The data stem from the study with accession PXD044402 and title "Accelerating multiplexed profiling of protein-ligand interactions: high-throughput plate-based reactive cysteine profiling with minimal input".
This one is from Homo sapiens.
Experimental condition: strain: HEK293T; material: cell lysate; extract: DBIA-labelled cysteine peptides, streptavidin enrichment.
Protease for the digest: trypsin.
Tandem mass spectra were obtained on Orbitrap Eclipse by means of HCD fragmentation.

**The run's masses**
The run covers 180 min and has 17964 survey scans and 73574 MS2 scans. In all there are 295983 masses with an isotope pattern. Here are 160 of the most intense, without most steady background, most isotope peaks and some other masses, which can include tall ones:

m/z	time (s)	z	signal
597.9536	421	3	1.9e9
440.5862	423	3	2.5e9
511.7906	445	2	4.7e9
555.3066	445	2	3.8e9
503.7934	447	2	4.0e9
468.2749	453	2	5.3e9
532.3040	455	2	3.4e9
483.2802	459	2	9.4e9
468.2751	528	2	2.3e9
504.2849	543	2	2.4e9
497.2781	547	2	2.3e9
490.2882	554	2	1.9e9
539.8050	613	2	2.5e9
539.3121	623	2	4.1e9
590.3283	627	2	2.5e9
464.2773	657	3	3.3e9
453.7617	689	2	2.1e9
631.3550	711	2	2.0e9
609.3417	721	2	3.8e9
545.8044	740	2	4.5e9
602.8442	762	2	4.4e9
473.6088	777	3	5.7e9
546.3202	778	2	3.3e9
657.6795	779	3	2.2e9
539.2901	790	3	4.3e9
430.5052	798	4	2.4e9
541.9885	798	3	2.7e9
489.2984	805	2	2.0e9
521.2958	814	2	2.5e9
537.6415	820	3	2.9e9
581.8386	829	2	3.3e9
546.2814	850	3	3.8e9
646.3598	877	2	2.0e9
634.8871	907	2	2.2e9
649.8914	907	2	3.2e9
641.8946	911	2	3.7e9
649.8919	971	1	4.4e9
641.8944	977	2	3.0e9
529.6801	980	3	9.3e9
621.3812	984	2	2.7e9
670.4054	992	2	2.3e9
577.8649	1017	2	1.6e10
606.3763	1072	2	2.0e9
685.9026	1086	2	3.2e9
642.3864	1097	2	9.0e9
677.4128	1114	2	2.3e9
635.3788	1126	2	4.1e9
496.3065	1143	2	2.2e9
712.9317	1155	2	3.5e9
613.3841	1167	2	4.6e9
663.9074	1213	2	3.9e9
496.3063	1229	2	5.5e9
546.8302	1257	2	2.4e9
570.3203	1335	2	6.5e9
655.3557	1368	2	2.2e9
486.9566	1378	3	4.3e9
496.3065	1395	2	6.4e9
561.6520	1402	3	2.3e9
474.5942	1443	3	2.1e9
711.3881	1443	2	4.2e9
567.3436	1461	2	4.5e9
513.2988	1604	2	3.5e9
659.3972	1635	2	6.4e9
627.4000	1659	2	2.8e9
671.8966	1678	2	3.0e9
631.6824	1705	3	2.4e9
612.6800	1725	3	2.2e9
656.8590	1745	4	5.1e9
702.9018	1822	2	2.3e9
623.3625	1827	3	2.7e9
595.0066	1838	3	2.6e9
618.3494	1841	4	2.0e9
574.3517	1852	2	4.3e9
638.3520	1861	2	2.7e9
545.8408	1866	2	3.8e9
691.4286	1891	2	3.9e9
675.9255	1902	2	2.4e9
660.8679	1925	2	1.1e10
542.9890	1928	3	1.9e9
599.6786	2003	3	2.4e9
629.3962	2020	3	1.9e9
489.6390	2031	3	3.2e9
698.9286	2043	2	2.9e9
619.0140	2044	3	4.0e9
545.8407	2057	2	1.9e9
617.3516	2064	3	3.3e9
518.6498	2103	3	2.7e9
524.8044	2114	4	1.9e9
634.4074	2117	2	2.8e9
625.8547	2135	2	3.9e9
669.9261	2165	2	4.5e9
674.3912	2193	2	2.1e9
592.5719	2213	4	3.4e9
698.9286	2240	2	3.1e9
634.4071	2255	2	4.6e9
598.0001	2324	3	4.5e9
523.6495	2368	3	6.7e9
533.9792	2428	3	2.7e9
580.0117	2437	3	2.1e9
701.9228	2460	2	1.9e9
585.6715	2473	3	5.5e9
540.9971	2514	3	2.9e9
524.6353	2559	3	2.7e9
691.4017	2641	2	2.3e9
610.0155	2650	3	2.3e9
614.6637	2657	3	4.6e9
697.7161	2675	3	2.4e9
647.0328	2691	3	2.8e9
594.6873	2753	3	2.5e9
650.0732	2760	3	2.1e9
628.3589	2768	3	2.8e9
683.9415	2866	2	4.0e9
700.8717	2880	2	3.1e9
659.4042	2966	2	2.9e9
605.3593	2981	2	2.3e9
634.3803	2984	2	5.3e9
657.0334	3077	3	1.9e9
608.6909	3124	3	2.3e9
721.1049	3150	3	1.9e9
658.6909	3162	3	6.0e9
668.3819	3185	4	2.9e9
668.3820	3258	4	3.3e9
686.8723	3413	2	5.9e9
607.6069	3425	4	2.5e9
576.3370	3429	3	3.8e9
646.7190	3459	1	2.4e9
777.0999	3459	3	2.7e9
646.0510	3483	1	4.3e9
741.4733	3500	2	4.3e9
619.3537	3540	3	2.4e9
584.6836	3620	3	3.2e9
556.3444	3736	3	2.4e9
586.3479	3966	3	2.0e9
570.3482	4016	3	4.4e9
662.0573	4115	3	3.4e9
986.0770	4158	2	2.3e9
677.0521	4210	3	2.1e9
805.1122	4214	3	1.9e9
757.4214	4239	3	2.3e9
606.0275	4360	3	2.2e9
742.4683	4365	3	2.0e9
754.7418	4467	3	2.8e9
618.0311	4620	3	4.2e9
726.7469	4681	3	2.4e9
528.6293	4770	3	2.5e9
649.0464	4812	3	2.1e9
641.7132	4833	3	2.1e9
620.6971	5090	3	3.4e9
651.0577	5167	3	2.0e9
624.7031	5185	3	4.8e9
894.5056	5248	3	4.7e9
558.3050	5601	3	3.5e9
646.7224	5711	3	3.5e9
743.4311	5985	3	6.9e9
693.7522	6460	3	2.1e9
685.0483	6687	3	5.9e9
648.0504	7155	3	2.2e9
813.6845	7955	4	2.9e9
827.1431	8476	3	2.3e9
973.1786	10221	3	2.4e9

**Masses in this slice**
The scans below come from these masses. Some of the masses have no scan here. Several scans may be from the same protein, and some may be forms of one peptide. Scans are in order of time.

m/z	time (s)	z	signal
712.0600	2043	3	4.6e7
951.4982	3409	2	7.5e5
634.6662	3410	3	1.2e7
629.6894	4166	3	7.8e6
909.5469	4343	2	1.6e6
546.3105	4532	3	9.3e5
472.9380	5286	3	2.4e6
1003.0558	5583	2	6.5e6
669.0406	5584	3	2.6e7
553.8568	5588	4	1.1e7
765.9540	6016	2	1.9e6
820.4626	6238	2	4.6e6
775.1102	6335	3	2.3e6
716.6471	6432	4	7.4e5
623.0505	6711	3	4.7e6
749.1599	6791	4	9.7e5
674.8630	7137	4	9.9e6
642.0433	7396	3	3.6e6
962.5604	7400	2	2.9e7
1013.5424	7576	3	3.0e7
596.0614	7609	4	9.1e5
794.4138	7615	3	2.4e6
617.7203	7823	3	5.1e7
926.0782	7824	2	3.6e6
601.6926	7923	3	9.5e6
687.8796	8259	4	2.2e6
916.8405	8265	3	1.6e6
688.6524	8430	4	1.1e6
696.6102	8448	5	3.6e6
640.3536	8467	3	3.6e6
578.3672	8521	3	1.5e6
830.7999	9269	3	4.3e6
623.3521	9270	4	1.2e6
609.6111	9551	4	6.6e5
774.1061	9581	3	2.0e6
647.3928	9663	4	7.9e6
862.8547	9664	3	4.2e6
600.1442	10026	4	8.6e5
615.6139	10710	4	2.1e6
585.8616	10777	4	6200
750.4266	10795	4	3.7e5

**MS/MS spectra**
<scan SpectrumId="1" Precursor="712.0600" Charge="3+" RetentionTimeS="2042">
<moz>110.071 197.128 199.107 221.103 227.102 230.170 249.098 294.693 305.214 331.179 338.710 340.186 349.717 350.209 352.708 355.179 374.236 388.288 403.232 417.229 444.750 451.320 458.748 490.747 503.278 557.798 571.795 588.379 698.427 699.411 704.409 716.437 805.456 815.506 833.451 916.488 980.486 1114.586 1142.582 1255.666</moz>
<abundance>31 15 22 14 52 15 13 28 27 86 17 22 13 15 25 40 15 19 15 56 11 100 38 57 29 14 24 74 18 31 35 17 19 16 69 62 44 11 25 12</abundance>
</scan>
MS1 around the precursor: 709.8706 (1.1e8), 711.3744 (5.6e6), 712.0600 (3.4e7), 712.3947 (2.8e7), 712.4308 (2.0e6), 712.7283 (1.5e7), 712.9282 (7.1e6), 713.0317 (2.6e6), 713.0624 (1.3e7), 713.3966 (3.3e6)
First choice: (tmtpro)-VRC(cam)EMPELVQHK(tmtpro), 0.80 or something else, 0.20
Protein: Cytoskeleton-associated protein 5 (CKAP5, Q14008), if the peptide is right
Ion assignments: immonium H 110.071, y2++ 294.693, tag ion 305.214, internal PEL 340.186, y3-NH3++ 350.209, y1 451.320, y2 588.379, y3-H2O 698.427, y3-NH3 699.411, y3 716.437, y4 815.506

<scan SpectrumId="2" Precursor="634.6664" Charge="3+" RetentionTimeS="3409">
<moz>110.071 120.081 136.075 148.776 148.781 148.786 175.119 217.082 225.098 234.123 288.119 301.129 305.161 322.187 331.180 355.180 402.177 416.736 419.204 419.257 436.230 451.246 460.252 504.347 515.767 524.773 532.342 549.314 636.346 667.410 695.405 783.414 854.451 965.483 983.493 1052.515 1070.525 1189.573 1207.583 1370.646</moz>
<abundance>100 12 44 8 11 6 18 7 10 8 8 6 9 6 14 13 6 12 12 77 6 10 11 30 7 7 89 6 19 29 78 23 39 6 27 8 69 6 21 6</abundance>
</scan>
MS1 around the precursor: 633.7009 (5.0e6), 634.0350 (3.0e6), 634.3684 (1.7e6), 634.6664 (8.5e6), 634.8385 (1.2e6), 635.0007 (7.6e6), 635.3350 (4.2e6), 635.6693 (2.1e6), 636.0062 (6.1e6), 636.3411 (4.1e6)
First choice: (tmtpro)-NLYHSEAFSINFR, 0.99
Protein: Alpha-1-antiproteinase (SERPINA1, P34955, Bos taurus), a common contaminant
Ion assignments: immonium H 110.071, immonium F 120.081, immonium Y 136.075, y1 175.119, internal SE 217.082, internal HS 225.098, internal SEA 288.119, internal YH 301.129, y2-NH3 305.161, y2 322.187, b4++ 416.736, y3-NH3 419.204, b1 419.257, y3 436.230, b5-H2O++ 451.246, b5++ 460.252, a2 504.347, b6-H2O++ 515.767, b6++ 524.773, b2 532.342, y4 549.314, y5 636.346, a3 667.410, b3 695.405, y6 783.414, y7 854.451, y8-H2O 965.483, y8 983.493, y9-H2O 1052.515, y9 1070.525, y10-H2O 1189.573, y10 1207.583, y11 1370.646

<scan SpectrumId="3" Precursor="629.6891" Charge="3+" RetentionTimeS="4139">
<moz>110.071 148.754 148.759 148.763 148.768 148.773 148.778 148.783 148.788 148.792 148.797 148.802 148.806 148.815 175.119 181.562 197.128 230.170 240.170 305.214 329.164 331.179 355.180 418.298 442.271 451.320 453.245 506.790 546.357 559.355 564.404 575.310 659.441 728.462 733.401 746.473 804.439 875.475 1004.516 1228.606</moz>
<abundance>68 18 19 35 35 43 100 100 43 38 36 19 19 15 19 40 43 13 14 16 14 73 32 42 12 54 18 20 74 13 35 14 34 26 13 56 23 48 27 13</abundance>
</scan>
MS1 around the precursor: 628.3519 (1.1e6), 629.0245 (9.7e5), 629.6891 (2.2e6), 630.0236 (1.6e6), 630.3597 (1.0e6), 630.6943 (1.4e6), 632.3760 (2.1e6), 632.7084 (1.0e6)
First choice: (tmtpro)-LQISHEAAACITGLR, 0.99
Protein: ATP-dependent RNA helicase A (DHX9, Q08211)
Ion assignments: immonium H 110.071, y1 175.119, tag ion 305.214, b1 418.298, b5++ 442.271, b6++ 506.790, b2 546.357, y5 559.355, b3 659.441, b4-H2O 728.462, y7 733.401, b4 746.473, y8 804.439, y9 875.475, y10 1004.516, y12 1228.606

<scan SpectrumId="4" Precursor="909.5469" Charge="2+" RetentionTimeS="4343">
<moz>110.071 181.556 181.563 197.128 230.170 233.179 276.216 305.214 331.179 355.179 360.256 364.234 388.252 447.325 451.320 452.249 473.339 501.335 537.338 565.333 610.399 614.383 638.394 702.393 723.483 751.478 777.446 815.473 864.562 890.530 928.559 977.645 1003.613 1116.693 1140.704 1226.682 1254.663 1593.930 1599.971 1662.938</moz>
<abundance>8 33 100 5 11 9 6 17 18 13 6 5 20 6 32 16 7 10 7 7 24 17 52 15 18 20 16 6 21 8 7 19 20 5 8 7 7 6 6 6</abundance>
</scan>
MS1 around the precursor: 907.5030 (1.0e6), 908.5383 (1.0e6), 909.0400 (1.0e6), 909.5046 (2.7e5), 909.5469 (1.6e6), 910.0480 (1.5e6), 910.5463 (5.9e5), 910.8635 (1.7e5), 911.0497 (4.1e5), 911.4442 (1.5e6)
First choice: (tmtpro)-M(ox)IHILLYYK(tmtpro), 0.99
Protein: 26S proteasome non-ATPase regulatory subunit 10 (PSMD10, O75832)
Ion assignments: immonium H 110.071, tag ion 305.214, internal IHI 364.234, y1 451.320, b1 452.249, b2-CH4SO 501.335, a2 537.338, b2 565.333, y2 614.383, b3-CH4SO 638.394, b3 702.393, b4-CH4SO 751.478, y3 777.446, b4 815.473, b5-CH4SO 864.562, y4 890.530, b5 928.559, b6-CH4SO 977.645, y5 1003.613, y6 1116.693, b7-CH4SO 1140.704

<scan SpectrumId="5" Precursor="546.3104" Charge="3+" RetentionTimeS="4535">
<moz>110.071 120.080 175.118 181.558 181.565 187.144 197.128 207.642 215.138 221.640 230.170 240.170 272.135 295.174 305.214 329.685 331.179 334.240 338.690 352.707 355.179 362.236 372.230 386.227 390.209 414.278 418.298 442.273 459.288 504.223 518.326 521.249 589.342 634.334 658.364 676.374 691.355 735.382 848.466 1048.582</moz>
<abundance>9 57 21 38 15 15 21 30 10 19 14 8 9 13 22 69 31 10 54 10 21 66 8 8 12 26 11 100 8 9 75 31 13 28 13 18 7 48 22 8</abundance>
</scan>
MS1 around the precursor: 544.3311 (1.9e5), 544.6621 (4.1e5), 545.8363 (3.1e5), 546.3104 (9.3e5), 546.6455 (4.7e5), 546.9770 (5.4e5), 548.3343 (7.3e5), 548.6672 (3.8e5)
First choice: (tmtpro)-HFSLLTIMTNR, 0.99
Protein: Vitamin D-binding protein (GC, Q3MHN5, Bos taurus), a common contaminant
Ion assignments: immonium H 110.071, immonium F 120.080, y1 175.118, internal LT-CO 187.144, internal LT-H2O 197.128, internal LT 215.138, b1++ 221.640, y2-NH3 272.135, b2++ 295.174, tag ion 305.214, b3-H2O++ 329.685, b3++ 338.690, b4-H2O++ 386.227, y3 390.209, a1 414.278, b1 442.273, y4-NH3 504.223, y4 521.249, b2 589.342, y5 634.334, b3-H2O 658.364, b3 676.374, y6 735.382, y7 848.466, y9 1048.582

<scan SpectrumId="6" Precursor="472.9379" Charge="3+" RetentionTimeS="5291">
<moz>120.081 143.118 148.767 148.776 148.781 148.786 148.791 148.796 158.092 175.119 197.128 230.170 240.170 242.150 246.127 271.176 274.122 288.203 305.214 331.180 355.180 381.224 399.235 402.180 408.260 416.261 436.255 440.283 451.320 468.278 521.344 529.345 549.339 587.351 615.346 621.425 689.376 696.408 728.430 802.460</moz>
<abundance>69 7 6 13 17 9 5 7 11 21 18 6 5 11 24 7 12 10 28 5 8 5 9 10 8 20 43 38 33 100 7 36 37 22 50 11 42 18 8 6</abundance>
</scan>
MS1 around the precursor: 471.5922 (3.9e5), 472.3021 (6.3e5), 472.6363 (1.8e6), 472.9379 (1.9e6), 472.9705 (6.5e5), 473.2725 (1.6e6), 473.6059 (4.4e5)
First choice: (tmtpro)-YFLC(cam)LQLR, 0.99
Protein: Band 4.1-like protein 2 (EPB41L2, O43491)
Ion assignments: immonium F 120.081, y1-NH3 158.092, y1 175.119, internal LQ 242.150, internal LC(cam)-CO 246.127, y2-NH3 271.176, internal LC(cam) 274.122, y2 288.203, tag ion 305.214, y3-NH3 399.235, internal C(cam)LQ 402.180, y3 416.261, a1 440.283, b1 468.278, y4 529.345, a2 587.351, b2 615.346, y5 689.376, b3 728.430, y6 802.460

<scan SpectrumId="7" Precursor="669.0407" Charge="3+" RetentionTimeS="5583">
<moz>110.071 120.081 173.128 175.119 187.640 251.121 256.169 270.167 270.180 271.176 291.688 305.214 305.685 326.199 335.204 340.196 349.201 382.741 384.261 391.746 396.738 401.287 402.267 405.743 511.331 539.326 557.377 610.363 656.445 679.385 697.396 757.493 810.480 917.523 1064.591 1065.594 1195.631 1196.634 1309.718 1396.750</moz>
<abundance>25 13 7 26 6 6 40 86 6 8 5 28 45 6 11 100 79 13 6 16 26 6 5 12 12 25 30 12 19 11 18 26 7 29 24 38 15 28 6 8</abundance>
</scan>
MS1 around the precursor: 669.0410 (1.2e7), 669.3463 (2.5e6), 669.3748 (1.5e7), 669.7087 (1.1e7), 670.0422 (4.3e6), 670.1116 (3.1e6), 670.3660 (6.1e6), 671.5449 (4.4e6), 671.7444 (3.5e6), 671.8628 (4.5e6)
First choice: (tmtpro)-PHASIMFC(cam)TVGVLLR, 0.99
Protein: ATP-dependent RNA helicase A (DHX9, Q08211)
Ion assignments: immonium H 110.071, immonium F 120.081, y1 175.119, b2++ 270.167, internal GVL 270.180, y2-NH3 271.176, tag ion 305.214, b3++ 305.685, b4-H2O++ 340.196, b4++ 349.201, y3-NH3 384.261, b5-H2O++ 396.738, y3 401.287, b1 402.267, b5++ 405.743, a2 511.331, b2 539.326, y5 557.377, b3 610.363, y6 656.445, b4-H2O 679.385, b4 697.396, y7 757.493, b5 810.480, y8 917.523, y9 1064.591, y10 1195.631

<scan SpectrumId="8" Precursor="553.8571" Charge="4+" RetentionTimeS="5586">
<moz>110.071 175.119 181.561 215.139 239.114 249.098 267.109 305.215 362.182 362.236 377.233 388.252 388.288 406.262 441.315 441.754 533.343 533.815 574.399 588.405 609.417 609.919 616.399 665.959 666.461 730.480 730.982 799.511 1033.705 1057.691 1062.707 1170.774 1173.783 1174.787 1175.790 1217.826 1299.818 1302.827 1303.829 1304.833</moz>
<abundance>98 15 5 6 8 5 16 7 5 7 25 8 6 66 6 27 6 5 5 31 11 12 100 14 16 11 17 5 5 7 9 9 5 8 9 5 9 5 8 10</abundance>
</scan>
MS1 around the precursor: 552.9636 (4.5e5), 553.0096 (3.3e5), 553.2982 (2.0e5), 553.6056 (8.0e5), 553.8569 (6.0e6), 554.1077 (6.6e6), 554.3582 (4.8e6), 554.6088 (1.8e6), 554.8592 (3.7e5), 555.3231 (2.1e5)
First choice: (tmtpro)-TPLHEIALSIK(tmtpro)LLR, 0.99
Protein: ATP-dependent RNA helicase A (DHX9, Q08211)
Ion assignments: immonium H 110.071, y1 175.119, internal HE-CO 239.114, internal HE-H2O 249.098, internal HE 267.109, tag ion 305.215, b4++ 377.233, b1 406.262, b5++ 441.754, b7++ 533.815, a3 588.405, y8++ 609.417, y8++ 13C 609.919, b3 616.399, y9++ 665.959, y9++ 13C 666.461, y10++ 730.480, y10++ 13C 730.982, y6 1033.705, y8 1217.826

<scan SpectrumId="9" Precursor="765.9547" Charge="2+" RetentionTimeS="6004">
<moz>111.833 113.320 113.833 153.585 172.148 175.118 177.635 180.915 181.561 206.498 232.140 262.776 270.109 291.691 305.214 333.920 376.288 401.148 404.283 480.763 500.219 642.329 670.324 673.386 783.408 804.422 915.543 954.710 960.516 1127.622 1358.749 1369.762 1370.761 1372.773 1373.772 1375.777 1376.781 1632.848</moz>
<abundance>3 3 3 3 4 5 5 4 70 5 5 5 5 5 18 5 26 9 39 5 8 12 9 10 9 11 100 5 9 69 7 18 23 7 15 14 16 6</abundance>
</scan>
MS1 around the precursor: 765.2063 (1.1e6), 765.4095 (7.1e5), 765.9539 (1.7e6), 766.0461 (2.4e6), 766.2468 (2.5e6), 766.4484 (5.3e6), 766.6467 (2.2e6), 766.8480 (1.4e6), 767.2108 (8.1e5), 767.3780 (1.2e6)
First choice: (tmtpro)-VPDGMVGLIIGR, 0.95
Protein: Far upstream element-binding protein 2 (KHSRP, Q92945)
Ion assignments: y1 175.118, y2 232.140, internal PDG 270.109, tag ion 305.214, a1 376.288, internal PDGM 401.148, b1 404.283, internal PDGMV 500.219, b4 673.386, b5 804.422, y9 915.543, b7 960.516, y11 1127.622

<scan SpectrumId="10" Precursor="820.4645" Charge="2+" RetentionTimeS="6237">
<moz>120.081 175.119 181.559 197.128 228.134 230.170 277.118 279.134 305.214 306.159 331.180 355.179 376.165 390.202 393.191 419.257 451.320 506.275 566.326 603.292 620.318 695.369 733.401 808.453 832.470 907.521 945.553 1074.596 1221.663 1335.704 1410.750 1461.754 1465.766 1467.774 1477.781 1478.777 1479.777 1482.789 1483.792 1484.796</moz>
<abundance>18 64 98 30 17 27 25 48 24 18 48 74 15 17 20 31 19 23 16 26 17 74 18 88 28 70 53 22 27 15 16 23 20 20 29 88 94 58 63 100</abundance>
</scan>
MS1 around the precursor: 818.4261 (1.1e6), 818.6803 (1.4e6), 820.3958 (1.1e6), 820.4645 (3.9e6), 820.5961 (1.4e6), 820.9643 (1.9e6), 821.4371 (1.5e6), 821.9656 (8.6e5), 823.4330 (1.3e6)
First choice: (tmtpro)-NFELVINLSMR, 0.99
Protein: Multifunctional protein CAD (CAD, P27708)
Ion assignments: immonium F 120.081, y1 175.119, tag ion 305.214, y2 306.159, y3-NH3 376.165, internal FEL 390.202, y3 393.191, b1 419.257, y4 506.275, b2 566.326, y5-NH3 603.292, y5 620.318, b3 695.369, y6 733.401, b4 808.453, y7 832.470, b5 907.521, y8 945.553, y9 1074.596, y10 1221.663

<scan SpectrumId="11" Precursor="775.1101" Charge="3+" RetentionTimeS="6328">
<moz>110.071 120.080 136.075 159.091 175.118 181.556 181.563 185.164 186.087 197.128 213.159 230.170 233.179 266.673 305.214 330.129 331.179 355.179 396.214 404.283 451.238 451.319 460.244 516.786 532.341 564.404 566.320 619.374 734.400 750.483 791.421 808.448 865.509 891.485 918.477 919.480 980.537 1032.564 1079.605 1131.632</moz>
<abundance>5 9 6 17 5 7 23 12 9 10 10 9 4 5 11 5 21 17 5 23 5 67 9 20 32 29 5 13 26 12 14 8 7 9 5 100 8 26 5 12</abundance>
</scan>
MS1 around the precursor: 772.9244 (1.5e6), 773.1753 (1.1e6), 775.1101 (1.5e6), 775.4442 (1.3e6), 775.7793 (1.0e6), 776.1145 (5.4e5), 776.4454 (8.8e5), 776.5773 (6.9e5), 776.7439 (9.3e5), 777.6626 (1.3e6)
First choice: (tmtpro)-VQSDGQIVLVDDWIK(tmtpro), 0.99
Protein: ATP-dependent RNA helicase A (DHX9, Q08211)
Ion assignments: immonium W 159.091, internal IV-CO 185.164, internal GQ 186.087, internal IV 213.159, tag ion 305.214, internal VDD 330.129, b1 404.283, y1 451.319, b2 532.341, y2 564.404, b3 619.374, b4 734.400, y3 750.483, b5 791.421, y4 865.509, a6 891.485, b6 919.480, y5 980.537, b7 1032.564, y6 1079.605, b8 1131.632

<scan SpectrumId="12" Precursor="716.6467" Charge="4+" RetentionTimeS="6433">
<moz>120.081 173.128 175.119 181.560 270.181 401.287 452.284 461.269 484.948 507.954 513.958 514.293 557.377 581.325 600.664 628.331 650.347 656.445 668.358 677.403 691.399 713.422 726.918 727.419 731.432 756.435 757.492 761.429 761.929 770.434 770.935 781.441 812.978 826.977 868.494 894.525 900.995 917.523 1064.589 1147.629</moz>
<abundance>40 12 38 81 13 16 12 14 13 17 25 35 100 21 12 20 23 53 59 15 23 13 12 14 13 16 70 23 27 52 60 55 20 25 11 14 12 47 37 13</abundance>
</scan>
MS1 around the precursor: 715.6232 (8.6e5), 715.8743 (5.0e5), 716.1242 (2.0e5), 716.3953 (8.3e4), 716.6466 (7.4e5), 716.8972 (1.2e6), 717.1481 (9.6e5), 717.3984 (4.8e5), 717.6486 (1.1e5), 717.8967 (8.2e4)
Against scan 7, this peptide measures about 858.46 Da heavier. Shared peaks include that scan's y1, y3, y5, y6, y7, y8 and y9.
First choice: (tmtpro)-FESILPRPHASIM(ox)FC(cam)TVGVLLR, 0.99
Protein: ATP-dependent RNA helicase A (DHX9, Q08211)
Ion assignments: immonium F 120.081, y1 175.119, internal GVL 270.181, y3 401.287, b1 452.284, b9+++ 461.269, b10+++ 484.948, b11+++ 513.958, b11+++ 13C 514.293, y5 557.377, b2 581.325, b13+++ 600.664, b3-H2O 650.347, y6 656.445, b3 668.358, b9++ 691.399, b10++ 726.918, b10++ 13C 727.419, y7 757.492, b11-H2O++ 761.429, b11-H2O++ 13C 761.929, b11++ 770.434, b11++ 13C 770.935, b4 781.441, b12++ 826.977, b5 894.525, y8 917.523, y9 1064.589, y10-CH4SO 1147.629

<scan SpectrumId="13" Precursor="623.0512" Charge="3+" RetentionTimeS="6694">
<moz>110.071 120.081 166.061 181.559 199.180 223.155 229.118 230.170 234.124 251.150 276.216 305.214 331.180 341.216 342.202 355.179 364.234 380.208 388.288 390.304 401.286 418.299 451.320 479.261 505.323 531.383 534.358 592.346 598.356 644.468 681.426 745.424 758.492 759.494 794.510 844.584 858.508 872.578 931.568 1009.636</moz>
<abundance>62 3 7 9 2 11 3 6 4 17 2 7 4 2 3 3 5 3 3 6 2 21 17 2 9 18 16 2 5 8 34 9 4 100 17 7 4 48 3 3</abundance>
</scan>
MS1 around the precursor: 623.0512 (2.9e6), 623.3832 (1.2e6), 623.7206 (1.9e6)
First choice: (tmtpro)-ILLDIHIFM(ox)K(tmtpro), 0.99
Protein: Cytoskeleton-associated protein 5 (CKAP5, Q14008)
Ion assignments: immonium H 110.071, immonium F 120.081, internal IH-CO 223.155, internal LD 229.118, internal IH 251.150, tag ion 305.214, internal LLD 342.202, internal IHI 364.234, a1 390.304, b1 418.299, y1 451.320, internal LDIH 479.261, b6++ 505.323, b2 531.383, y2-CH4SO 534.358, y2 598.356, b3 644.468, y3-CH4SO 681.426, y3 745.424, b4 759.494, y4-CH4SO 794.510, a5 844.584, y4 858.508, b5 872.578, y5-CH4SO 931.568, b6 1009.636

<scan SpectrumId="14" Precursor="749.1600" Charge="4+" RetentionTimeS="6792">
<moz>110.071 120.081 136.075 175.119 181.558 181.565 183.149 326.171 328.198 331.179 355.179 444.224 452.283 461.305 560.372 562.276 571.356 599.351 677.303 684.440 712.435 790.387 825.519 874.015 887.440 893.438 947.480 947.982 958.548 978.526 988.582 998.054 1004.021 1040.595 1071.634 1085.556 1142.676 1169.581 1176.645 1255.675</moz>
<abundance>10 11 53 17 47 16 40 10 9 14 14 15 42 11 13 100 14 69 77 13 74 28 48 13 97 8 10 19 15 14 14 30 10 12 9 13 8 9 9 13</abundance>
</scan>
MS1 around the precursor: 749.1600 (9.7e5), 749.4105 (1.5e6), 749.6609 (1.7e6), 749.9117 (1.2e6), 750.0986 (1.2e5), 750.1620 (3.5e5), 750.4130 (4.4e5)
First choice: (tmtpro)-FFLLYLHRPGPQYGLPIDGC(cam)IGR, 0.90
Protein: Ectopic P granules protein 5 homolog (EPG5, Q9HCE0)
Ion assignments: immonium H 110.071, immonium F 120.081, immonium Y 136.075, y1 175.119, internal PID 326.171, y3-NH3 328.198, y8++ 444.224, b1 452.283, y5 562.276, a2 571.356, b2 599.351, y6 677.303, a3 684.440, b3 712.435, y7 790.387, b4 825.519, y8 887.440, b5 988.582

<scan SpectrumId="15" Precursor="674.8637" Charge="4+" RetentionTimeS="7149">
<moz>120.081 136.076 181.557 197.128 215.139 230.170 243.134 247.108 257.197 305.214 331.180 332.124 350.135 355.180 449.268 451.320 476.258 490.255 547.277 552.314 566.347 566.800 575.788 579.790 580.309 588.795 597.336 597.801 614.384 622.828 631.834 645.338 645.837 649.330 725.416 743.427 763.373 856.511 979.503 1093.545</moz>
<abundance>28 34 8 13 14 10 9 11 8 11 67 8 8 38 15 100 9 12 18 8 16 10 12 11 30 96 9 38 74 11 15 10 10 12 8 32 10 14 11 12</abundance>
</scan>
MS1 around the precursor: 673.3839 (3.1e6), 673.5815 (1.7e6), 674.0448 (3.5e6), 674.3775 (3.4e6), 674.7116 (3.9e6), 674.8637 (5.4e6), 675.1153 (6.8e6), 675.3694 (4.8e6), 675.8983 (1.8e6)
First choice: unidentified

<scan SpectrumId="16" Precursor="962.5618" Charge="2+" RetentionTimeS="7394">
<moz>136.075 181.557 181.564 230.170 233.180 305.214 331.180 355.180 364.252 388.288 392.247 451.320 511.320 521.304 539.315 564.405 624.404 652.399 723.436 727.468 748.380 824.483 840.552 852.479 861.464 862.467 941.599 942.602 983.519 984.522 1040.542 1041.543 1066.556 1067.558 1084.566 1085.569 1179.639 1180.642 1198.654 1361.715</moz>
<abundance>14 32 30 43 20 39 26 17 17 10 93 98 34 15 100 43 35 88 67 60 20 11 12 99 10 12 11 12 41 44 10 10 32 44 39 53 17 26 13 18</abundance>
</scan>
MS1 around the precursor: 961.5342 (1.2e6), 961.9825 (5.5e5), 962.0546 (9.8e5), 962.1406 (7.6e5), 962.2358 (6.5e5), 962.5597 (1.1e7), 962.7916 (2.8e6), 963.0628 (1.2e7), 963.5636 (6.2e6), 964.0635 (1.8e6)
First choice: (tmtpro)-SFIAEMTIYIK(tmtpro), 0.99
Protein: ATP-dependent RNA helicase A (DHX9, Q08211)
Ion assignments: immonium Y 136.075, tag ion 305.214, a1 364.252, b1 392.247, y1 451.320, a2 511.320, b2-H2O 521.304, b2 539.315, y2 564.405, a3 624.404, b3 652.399, b4 723.436, y3 727.468, a5 824.483, y4 840.552, b5 852.479, y5 941.599, y5 13C 942.602, b6 983.519, b6 13C 984.522, b7-H2O 1066.556, b7 1084.566, b8-H2O 1179.639

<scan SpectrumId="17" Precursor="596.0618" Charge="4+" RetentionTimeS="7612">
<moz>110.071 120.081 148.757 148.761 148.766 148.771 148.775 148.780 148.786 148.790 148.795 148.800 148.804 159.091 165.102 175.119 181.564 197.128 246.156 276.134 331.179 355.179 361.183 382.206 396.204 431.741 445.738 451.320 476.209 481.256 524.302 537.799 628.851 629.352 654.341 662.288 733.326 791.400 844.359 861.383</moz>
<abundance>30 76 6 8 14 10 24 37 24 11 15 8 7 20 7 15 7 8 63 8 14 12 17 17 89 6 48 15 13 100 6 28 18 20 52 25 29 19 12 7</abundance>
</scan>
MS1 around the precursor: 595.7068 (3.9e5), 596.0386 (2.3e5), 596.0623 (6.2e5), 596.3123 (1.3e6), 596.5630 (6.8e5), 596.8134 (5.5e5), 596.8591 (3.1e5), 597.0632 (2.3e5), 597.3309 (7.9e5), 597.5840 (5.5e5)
First choice: (tmtpro)-FSDHVALLSVFQAWDDAR, 0.99
Protein: ATP-dependent RNA helicase A (DHX9, Q08211)
Ion assignments: immonium H 110.071, immonium F 120.081, immonium W 159.091, y1 175.119, y2 246.156, internal FQ 276.134, y3 361.183, b4++ 396.204, b5++ 445.738, y4 476.209, b6++ 481.256, b7++ 537.799, b9-H2O++ 628.851, b9-H2O++ 13C 629.352, b3 654.341, y5 662.288, y6 733.326, b4 791.400, y7-NH3 844.359, y7 861.383

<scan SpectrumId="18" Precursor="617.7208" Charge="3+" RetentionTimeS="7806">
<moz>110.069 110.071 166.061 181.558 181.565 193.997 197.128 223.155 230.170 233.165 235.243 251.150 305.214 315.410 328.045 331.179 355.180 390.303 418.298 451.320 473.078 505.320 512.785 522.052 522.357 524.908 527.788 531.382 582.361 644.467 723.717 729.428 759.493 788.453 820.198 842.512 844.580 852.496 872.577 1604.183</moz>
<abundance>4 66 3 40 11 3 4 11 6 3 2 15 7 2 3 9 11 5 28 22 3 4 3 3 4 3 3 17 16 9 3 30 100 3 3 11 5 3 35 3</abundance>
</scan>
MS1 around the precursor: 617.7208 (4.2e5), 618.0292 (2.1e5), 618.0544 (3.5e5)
Relative to scan 13, the neutral mass is about 15.99 Da lighter. Shared peaks include that scan's b1, b2, b3, b4, b5, b6++ and y1. Moved by the same mass: that scan's y2 to 582.361, y3 to 729.428, y4 to 842.512.
First choice: (tmtpro)-ILLDIHIFMK(tmtpro), 0.99
Protein: Cytoskeleton-associated protein 5 (CKAP5, Q14008)
Ion assignments: immonium H 110.071, internal IH-CO 223.155, internal IH 251.150, tag ion 305.214, a1 390.303, b1 418.298, y1 451.320, b6++ 505.320, b2 531.382, y2 582.361, b3 644.467, y3 729.428, b4 759.493, y4 842.512, a5 844.580, b5 872.577

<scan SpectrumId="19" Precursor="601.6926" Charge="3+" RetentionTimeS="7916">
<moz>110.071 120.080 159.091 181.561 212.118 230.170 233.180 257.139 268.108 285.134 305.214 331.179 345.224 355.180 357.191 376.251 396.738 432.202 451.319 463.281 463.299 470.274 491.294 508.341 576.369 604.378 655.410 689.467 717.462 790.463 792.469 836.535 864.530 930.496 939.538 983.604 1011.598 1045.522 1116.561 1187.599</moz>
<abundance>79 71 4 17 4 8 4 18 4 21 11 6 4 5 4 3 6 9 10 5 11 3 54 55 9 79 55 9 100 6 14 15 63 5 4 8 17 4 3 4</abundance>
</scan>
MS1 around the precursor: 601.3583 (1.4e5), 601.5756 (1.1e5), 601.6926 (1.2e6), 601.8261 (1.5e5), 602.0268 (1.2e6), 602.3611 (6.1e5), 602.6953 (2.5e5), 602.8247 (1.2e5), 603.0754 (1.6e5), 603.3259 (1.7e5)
First choice: (tmtpro)-WLLFFHFGK(tmtpro), 0.99
Protein: DnaJ homolog subfamily C member 10 (DNAJC10, Q8IXB1)
Ion assignments: immonium H 110.071, immonium F 120.080, immonium W 159.091, internal FH-CO 257.139, internal FH 285.134, tag ion 305.214, y4++ 396.738, internal FFH 432.202, y1 451.319, a1 463.299, y5++ 470.274, b1 491.294, y2 508.341, b2 604.378, y3 655.410, a3 689.467, b3 717.462, y4 792.469, a4 836.535, b4 864.530, y5 939.538, a5 983.604, b5 1011.598

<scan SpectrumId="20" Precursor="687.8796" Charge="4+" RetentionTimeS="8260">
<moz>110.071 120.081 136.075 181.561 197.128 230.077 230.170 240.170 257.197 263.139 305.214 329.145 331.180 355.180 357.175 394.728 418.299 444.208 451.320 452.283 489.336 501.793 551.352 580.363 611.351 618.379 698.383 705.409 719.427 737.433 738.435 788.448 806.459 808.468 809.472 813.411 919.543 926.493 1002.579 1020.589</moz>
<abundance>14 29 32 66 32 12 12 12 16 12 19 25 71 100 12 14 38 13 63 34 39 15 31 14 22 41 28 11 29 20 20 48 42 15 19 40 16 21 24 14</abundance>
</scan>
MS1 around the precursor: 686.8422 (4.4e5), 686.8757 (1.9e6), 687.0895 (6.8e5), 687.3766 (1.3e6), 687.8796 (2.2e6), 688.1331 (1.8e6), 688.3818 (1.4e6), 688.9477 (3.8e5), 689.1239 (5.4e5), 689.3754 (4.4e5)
First choice: (tmtpro)-IAETSITINDVVYVIDSC(cam)K(tmtpro), 0.99
Protein: ATP-dependent RNA helicase A (DHX9, Q08211)
Ion assignments: immonium Y 136.075, internal ND 230.077, internal VY 263.139, tag ion 305.214, internal NDV 329.145, b1 418.299, internal TIND 444.208, y1 451.320, b2 489.336, y2 611.351, b3 618.379, y3 698.383, b4 719.427, b5-H2O 788.448, b5 806.459, y4 813.411, b6 919.543, y5 926.493, b7-H2O 1002.579, b7 1020.589

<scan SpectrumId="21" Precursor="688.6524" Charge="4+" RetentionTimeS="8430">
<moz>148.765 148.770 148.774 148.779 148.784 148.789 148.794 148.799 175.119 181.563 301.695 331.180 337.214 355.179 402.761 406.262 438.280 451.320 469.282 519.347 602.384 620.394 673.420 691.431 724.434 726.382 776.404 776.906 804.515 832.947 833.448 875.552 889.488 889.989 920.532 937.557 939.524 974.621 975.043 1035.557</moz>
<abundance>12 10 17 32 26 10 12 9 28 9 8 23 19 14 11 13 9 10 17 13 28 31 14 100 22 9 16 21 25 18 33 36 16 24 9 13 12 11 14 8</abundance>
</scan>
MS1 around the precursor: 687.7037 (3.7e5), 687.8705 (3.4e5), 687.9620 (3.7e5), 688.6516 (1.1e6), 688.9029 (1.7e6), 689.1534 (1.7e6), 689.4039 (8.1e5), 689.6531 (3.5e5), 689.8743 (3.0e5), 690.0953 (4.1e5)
First choice: (tmtpro)-TLTAIAVILTNFHDGRPLPIER, 0.99
Protein: Helicase-like transcription factor (HLTF, Q14527)
Ion assignments: y1 175.119, b1 406.262, y8++ 469.282, b2 519.347, b3-H2O 602.384, b3 620.394, b4-H2O 673.420, b4 691.431, y6 724.434, y13++ 776.404, y13++ 13C 776.906, b5 804.515, y14++ 832.947, y14++ 13C 833.448, b6 875.552, y15++ 889.488, y15++ 13C 889.989, y8-NH3 920.532, y8 937.557, b7 974.621, y9-NH3 1035.557

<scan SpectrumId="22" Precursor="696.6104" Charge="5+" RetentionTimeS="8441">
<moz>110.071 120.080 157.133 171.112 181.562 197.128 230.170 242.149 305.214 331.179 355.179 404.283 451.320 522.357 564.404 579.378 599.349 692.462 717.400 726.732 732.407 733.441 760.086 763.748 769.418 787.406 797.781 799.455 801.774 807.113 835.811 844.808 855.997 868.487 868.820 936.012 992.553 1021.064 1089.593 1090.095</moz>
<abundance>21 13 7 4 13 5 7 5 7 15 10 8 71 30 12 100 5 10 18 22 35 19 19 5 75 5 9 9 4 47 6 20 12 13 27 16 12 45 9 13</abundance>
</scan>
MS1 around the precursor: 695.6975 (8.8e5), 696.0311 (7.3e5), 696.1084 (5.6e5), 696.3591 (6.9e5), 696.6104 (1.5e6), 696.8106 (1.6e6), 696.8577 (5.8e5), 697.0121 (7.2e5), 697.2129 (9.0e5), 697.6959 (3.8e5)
First choice: (tmtpro)-VLSEPNPRPVFGIC(cam)LGHQLLALAIGAK(tmtpro), 0.99
Protein: Multifunctional protein CAD (CAD, P27708)
Ion assignments: immonium H 110.071, immonium F 120.080, internal GI 171.112, internal PV 197.128, internal QL 242.149, tag ion 305.214, b1 404.283, y1 451.320, y2 522.357, y3 579.378, b8++ 599.349, y4 692.462, b17+++ 726.732, b4 733.441, b18+++ 769.418, b12++ 799.455, b19+++ 807.113, b20+++ 844.808, b13++ 855.997, b21+++ 868.487, b21+++ 13C 868.820, b14++ 936.012, b15++ 992.553, b16++ 1021.064, b17++ 1089.593, b17++ 13C 1090.095

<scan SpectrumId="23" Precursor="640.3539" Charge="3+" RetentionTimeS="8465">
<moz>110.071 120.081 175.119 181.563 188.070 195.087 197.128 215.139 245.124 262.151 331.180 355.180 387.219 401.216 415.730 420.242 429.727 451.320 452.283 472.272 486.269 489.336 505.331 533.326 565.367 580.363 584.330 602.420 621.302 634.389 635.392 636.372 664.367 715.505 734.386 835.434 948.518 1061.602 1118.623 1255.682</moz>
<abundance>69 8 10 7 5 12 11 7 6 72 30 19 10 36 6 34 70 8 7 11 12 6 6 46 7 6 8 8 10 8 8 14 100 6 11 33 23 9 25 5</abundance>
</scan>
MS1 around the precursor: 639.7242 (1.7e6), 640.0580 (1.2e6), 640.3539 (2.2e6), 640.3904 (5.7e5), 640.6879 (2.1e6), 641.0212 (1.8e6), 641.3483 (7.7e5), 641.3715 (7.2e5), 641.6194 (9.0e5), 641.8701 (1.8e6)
First choice: (tmtpro)-DLMHGLITLMLDSR, 0.99
Protein: Cytoskeleton-associated protein 5 (CKAP5, Q14008)
Ion assignments: immonium H 110.071, y1 175.119, internal HG 195.087, internal IT-H2O 197.128, internal IT 215.139, y2-NH3 245.124, y2 262.151, b4++ 401.216, b1 420.242, b5++ 429.727, b6++ 486.269, a2 505.331, b2 533.326, b8-H2O++ 584.330, y5 621.302, a3 636.372, b3 664.367, y6 734.386, y7 835.434, y8 948.518, y9 1061.602, y10 1118.623, y11 1255.682

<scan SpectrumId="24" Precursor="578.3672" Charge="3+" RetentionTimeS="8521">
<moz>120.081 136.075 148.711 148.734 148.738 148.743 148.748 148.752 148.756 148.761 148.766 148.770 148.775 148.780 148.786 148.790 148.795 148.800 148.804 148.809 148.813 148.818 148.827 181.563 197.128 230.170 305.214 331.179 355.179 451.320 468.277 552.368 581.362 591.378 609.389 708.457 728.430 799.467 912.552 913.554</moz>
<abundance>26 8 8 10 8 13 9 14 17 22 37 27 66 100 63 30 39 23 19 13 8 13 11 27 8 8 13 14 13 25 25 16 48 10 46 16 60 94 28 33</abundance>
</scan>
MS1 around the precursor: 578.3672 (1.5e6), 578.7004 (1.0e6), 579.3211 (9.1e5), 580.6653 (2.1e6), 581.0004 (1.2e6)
First choice: (tmtpro)-YLFALLVGTK(tmtpro), 0.99
Protein: Ubiquitin carboxyl-terminal hydrolase 25 (USP25, Q9UHP3)
Ion assignments: immonium F 120.081, immonium Y 136.075, tag ion 305.214, y1 451.320, b1 468.277, y2 552.368, b2 581.362, y3-H2O 591.378, y3 609.389, y4 708.457, b3 728.430, b4 799.467, b5 912.552

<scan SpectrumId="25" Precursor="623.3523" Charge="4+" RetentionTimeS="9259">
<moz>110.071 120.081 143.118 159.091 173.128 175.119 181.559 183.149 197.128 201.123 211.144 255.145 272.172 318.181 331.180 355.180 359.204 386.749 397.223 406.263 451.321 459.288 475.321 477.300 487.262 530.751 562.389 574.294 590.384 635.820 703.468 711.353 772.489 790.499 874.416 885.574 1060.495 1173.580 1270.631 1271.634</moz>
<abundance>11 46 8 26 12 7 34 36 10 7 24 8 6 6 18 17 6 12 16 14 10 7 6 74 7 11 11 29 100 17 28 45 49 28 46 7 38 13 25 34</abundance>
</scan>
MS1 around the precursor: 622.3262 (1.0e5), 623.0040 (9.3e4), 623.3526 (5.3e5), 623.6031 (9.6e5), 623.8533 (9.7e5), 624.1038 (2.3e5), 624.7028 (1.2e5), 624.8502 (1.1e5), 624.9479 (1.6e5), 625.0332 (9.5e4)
First choice: (tmtpro)-TALLSLFGIPLWYHSQSPR, 0.99
Protein: SUN domain-containing protein 2 (SUN2, Q9UH99)
Ion assignments: immonium H 110.071, immonium F 120.081, immonium W 159.091, internal LS-CO 173.128, y1 175.119, internal IP-CO 183.149, internal LS 201.123, internal IP 211.144, y2-NH3 255.145, y2 272.172, internal LFG 318.181, y3 359.204, internal PLW 397.223, b1 406.263, b2-H2O 459.288, b2 477.300, y4 487.262, y8++ 530.751, a3 562.389, y5 574.294, b3 590.384, y10++ 635.820, b4 703.468, y6 711.353, b5-H2O 772.489, b5 790.499, y7 874.416, b6-H2O 885.574, y8 1060.495, y9 1173.580, y10 1270.631, y10 13C 1271.634

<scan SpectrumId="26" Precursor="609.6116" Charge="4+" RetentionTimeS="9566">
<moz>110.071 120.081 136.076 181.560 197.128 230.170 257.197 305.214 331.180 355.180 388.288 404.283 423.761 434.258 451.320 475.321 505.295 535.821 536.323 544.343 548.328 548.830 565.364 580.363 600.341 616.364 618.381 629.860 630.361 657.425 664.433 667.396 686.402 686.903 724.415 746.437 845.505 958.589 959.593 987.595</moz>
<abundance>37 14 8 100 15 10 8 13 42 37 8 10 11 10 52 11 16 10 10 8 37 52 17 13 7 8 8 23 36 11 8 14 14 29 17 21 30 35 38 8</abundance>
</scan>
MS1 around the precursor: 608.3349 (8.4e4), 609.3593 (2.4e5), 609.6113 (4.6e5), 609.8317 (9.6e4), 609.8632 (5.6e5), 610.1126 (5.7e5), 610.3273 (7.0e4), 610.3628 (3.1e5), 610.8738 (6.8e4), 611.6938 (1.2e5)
First choice: (tmtpro)-EAIGAVIHYLLQVGSEK(tmtpro), 0.99
Protein: Neurochondrin (NCDN, Q9UBB6)
Ion assignments: immonium H 110.071, immonium Y 136.076, tag ion 305.214, b1 434.258, y1 451.320, b2 505.295, b8++ 548.328, y2 580.363, b3 618.381, b9++ 629.860, y3 667.396, b10++ 686.402, y4 724.415, b5 746.437, b6 845.505, b7 958.589, b7 13C 959.593

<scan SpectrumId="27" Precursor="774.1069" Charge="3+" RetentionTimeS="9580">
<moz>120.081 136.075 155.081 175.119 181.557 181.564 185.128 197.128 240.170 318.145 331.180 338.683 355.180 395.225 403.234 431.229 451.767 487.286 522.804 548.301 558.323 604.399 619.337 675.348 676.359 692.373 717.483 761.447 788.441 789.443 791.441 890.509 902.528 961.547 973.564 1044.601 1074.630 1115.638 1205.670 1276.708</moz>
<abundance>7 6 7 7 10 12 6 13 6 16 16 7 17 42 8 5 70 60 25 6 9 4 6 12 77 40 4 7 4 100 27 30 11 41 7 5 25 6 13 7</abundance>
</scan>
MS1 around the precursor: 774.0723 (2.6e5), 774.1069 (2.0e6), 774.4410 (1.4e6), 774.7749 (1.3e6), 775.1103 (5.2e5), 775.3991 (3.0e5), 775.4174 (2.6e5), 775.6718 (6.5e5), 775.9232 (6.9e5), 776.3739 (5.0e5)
First choice: (tmtpro)-DAGAGLLAAAMIAVVPGYISR, 0.99
Protein: Dolichyl-diphosphooligosaccharide--protein glycosyltransferase subunit STT3A (STT3A, P46977)
Ion assignments: immonium Y 136.075, internal PG 155.081, y1 175.119, internal LA 185.128, internal VP 197.128, internal PGY 318.145, internal PGYI 431.229, b3 548.301, b4 619.337, y6-NH3 675.348, b5 676.359, y6 692.373, a6 761.447, b6 789.443, y7 791.441, y8 890.509, b7 902.528, y9 961.547, b8 973.564, b9 1044.601, y10 1074.630, b10 1115.638, y11 1205.670, y12 1276.708

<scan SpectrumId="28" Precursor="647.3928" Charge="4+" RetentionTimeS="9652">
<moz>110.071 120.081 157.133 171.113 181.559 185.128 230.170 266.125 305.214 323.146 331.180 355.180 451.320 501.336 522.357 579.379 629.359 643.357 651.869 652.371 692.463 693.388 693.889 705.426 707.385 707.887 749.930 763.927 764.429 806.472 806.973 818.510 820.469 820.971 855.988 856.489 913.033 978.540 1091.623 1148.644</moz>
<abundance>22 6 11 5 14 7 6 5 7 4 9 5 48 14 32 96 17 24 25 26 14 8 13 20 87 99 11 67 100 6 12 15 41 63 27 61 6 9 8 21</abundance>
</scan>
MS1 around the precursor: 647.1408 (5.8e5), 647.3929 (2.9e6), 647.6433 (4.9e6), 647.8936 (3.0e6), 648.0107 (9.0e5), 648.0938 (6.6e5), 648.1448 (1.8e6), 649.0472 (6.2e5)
Against scan 22, the neutral mass is about 892.47 Da lighter. Shared peaks include that scan's y1, y2, y3 and y4. Shifted by that mass, divided by the ion's charge: scan 22's b17++ to 643.357 (b9++ here).
First choice: (tmtpro)-PVFGIC(cam)LGHQLLALAIGAK(tmtpro), 0.99
Protein: Multifunctional protein CAD (CAD, P27708)
Ion assignments: immonium H 110.071, immonium F 120.081, internal LA-CO 157.133, internal GI 171.113, internal LA 185.128, internal HQ 266.125, tag ion 305.214, internal GHQ 323.146, y1 451.320, b2 501.336, y2 522.357, y3 579.379, b9++ 643.357, y4 692.463, b4 705.426, b10++ 707.385, b10++ 13C 707.887, b11++ 763.927, b11++ 13C 764.429, b5 818.510, b12++ 820.469, b12++ 13C 820.971, b13++ 855.988, b6 978.540, b7 1091.623, b8 1148.644

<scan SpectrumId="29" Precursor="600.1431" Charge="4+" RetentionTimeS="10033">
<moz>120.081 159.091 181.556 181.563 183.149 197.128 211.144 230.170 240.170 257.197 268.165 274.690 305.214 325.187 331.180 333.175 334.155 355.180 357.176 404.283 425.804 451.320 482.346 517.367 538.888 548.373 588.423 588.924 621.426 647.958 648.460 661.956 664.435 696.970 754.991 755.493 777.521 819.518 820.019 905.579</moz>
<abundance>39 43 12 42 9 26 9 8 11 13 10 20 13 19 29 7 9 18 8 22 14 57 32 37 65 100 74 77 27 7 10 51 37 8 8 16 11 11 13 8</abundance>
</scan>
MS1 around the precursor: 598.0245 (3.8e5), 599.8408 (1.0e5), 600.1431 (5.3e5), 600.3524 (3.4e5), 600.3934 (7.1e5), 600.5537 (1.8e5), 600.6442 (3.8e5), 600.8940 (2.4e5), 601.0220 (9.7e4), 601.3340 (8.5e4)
First choice: (tmtpro)-K(tmtpro)LLLVFWEIVPK(tmtpro), 0.99
Protein: Coatomer subunit beta (COPB1, P53618)
Ion assignments: immonium F 120.081, immonium W 159.091, internal VP 197.128, y2++ 274.690, tag ion 305.214, internal FW 334.155, b2++ 425.804, y1 451.320, b3++ 482.346, b4++ 538.888, y2 548.373, b5++ 588.423, b5++ 13C 588.924, b6++ 661.956, b7++ 754.991, b8++ 819.518, b8++ 13C 820.019

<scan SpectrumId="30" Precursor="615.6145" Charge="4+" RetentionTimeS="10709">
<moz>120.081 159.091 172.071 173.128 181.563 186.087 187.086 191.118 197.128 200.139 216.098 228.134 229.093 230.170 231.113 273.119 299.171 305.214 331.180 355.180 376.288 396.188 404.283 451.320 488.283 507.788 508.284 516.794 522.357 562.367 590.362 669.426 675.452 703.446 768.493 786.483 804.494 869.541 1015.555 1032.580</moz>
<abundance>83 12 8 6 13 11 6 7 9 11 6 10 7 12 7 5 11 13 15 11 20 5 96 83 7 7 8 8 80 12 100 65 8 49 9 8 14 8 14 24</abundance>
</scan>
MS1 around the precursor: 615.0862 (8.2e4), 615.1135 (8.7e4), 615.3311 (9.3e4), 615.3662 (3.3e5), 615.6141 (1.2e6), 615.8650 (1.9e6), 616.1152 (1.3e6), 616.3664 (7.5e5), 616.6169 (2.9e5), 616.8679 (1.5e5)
First choice: (tmtpro)-VWITNGGLANIFTVFAK(tmtpro), 0.99
Protein: Complex I assembly factor ACAD9, mitochondrial (ACAD9, Q9H845)
Ion assignments: immonium F 120.081, immonium W 159.091, internal NG 172.071, internal AN 186.087, internal NI-CO 200.139, internal TN 216.098, internal NI 228.134, internal NGG 229.093, internal TNG 273.119, internal LAN 299.171, tag ion 305.214, a1 376.288, b1 404.283, y1 451.320, y2 522.357, a2 562.367, b2 590.362, y3 669.426, a3 675.452, b3 703.446, y4 768.493, b4-H2O 786.483, b4 804.494, y5 869.541, b7-NH3 1015.555, b7 1032.580

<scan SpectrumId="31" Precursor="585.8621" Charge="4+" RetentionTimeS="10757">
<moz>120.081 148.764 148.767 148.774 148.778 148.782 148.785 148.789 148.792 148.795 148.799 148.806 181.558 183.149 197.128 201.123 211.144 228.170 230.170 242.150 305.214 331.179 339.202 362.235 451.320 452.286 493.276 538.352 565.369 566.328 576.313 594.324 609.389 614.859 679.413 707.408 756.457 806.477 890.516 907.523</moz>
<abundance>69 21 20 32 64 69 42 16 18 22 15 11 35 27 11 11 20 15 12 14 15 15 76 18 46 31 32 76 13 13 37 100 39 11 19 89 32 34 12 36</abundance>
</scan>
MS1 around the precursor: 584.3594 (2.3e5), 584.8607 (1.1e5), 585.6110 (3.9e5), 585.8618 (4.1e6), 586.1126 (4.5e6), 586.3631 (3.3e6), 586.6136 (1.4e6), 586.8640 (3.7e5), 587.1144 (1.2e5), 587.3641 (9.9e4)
First choice: (tmtpro)-GMTLVTPLQLLLFASK(tmtpro), 0.99
Protein: ATP-dependent RNA helicase A (DHX9, Q08211)
Ion assignments: immonium F 120.081, internal PL-CO 183.149, internal VT 201.123, internal PL 211.144, internal LQ 242.150, tag ion 305.214, internal PLQ 339.202, b1 362.235, y1 451.320, internal PLQL 452.286, b2 493.276, y2 538.352, internal PLQLL 565.369, a3 566.328, b3-H2O 576.313, b3 594.324, y3 609.389, a4 679.413, b4 707.408, y4 756.457, b5 806.477, b6 907.523

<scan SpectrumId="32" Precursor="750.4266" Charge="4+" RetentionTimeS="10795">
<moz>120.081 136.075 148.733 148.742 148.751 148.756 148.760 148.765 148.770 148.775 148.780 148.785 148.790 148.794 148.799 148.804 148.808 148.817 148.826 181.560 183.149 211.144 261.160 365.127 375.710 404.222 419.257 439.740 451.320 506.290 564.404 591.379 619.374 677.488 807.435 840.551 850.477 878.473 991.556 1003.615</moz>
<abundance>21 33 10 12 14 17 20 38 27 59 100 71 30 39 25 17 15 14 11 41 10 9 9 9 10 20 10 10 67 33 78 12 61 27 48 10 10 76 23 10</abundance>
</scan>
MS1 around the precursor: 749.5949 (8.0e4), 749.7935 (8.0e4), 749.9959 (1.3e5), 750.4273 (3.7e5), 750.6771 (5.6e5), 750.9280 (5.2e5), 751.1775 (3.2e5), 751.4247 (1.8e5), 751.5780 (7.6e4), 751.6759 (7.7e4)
First choice: (tmtpro)-NSLMGALC(cam)GFGPLIFIYYIIK(tmtpro), 0.99
Protein: NADH dehydrogenase [ubiquinone] 1 beta subcomplex subunit 4 (NDUFB4, O95168)
Ion assignments: immonium F 120.081, immonium Y 136.075, internal PL-CO 183.149, internal PL 211.144, internal IF 261.160, internal C(cam)GF 365.127, b1 419.257, y1 451.320, b2 506.290, y2 564.404, a3 591.379, b3 619.374, y3 677.488, b5 807.435, y4 840.551, a6 850.477, b6 878.473, b7 991.556, y5 1003.615

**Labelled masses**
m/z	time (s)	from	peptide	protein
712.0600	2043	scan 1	(tmtpro)-VRC(cam)EMPELVQHK(tmtpro) (uncertain)	CKAP5, if the peptide is right
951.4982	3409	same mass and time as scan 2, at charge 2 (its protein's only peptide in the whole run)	(tmtpro)-NLYHSEAFSINFR	SERPINA1 of Bos taurus, a contaminant (rests on one peptide)
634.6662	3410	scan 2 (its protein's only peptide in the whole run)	(tmtpro)-NLYHSEAFSINFR	SERPINA1 of Bos taurus, a contaminant (rests on one peptide)
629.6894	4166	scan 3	(tmtpro)-LQISHEAAACITGLR	DHX9
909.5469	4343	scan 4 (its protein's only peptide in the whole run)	(tmtpro)-M(ox)IHILLYYK(tmtpro)	PSMD10 (rests on one peptide)
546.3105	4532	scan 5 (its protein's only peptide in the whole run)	(tmtpro)-HFSLLTIMTNR	GC of Bos taurus, a contaminant (rests on one peptide)
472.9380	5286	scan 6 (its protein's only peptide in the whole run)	(tmtpro)-YFLC(cam)LQLR	EPB41L2 (rests on one peptide)
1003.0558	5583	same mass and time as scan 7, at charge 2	(tmtpro)-PHASIMFC(cam)TVGVLLR	DHX9
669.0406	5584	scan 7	(tmtpro)-PHASIMFC(cam)TVGVLLR	DHX9
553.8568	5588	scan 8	(tmtpro)-TPLHEIALSIK(tmtpro)LLR	DHX9
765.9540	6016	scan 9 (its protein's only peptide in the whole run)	(tmtpro)-VPDGMVGLIIGR	KHSRP (rests on one peptide)
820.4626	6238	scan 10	(tmtpro)-NFELVINLSMR	CAD
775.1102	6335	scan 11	(tmtpro)-VQSDGQIVLVDDWIK(tmtpro)	DHX9
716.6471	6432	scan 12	(tmtpro)-FESILPRPHASIM(ox)FC(cam)TVGVLLR	DHX9
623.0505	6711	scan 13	(tmtpro)-ILLDIHIFM(ox)K(tmtpro)	CKAP5
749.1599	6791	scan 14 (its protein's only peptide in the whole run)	(tmtpro)-FFLLYLHRPGPQYGLPIDGC(cam)IGR	EPG5 (rests on one peptide)
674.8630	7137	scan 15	unknown	-
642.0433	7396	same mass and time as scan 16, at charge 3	(tmtpro)-SFIAEMTIYIK(tmtpro)	DHX9
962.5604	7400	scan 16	(tmtpro)-SFIAEMTIYIK(tmtpro)	DHX9
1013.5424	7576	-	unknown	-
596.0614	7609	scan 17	(tmtpro)-FSDHVALLSVFQAWDDAR	DHX9
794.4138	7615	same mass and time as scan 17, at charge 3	(tmtpro)-FSDHVALLSVFQAWDDAR	DHX9
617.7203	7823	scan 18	(tmtpro)-ILLDIHIFMK(tmtpro)	CKAP5
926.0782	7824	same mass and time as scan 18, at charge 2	(tmtpro)-ILLDIHIFMK(tmtpro)	CKAP5
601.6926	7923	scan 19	(tmtpro)-WLLFFHFGK(tmtpro)	DNAJC10
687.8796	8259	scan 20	(tmtpro)-IAETSITINDVVYVIDSC(cam)K(tmtpro)	DHX9
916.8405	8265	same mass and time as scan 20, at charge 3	(tmtpro)-IAETSITINDVVYVIDSC(cam)K(tmtpro)	DHX9
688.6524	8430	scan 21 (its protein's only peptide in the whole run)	(tmtpro)-TLTAIAVILTNFHDGRPLPIER	HLTF (rests on one peptide)
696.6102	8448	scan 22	(tmtpro)-VLSEPNPRPVFGIC(cam)LGHQLLALAIGAK(tmtpro)	CAD
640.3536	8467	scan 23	(tmtpro)-DLMHGLITLMLDSR	CKAP5
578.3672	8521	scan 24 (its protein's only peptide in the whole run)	(tmtpro)-YLFALLVGTK(tmtpro)	USP25 (rests on one peptide)
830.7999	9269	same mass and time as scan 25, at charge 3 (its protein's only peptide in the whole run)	(tmtpro)-TALLSLFGIPLWYHSQSPR	SUN2 (rests on one peptide)
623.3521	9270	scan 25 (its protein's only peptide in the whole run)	(tmtpro)-TALLSLFGIPLWYHSQSPR	SUN2 (rests on one peptide)
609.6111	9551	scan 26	(tmtpro)-EAIGAVIHYLLQVGSEK(tmtpro)	NCDN
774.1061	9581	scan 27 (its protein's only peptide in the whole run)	(tmtpro)-DAGAGLLAAAMIAVVPGYISR	STT3A (rests on one peptide)
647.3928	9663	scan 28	(tmtpro)-PVFGIC(cam)LGHQLLALAIGAK(tmtpro)	CAD
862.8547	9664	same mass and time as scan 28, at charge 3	(tmtpro)-PVFGIC(cam)LGHQLLALAIGAK(tmtpro)	CAD
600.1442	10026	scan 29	(tmtpro)-K(tmtpro)LLLVFWEIVPK(tmtpro)	COPB1
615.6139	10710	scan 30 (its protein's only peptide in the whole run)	(tmtpro)-VWITNGGLANIFTVFAK(tmtpro)	ACAD9 (rests on one peptide)
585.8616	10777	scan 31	(tmtpro)-GMTLVTPLQLLLFASK(tmtpro)	DHX9
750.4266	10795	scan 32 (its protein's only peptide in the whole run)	(tmtpro)-NSLMGALC(cam)GFGPLIFIYYIIK(tmtpro)	NDUFB4 (rests on one peptide)

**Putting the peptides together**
- Scans 3, 7, 8, 11, 12, 16, 17, 20 and 31: 9 peptides of ATP-dependent RNA helicase A (DHX9, Q08211). These scans cover residues 210-220, 475-496, 715-733, 796-809, 912-929, 1058-1073 and 1075-1104 of its 1270 residues.
- Scans 10, 22 and 28: 3 peptides of Multifunctional protein CAD (CAD, P27708). These scans cover residues 239-265 and 1388-1398 of its 2225 residues.
- Scans 13, 18 and 23: 2 peptides of Cytoskeleton-associated protein 5 (CKAP5, Q14008). These scans cover residues 1641-1654 and 1732-1741 of its 2032 residues. Scan 1 may belong here too.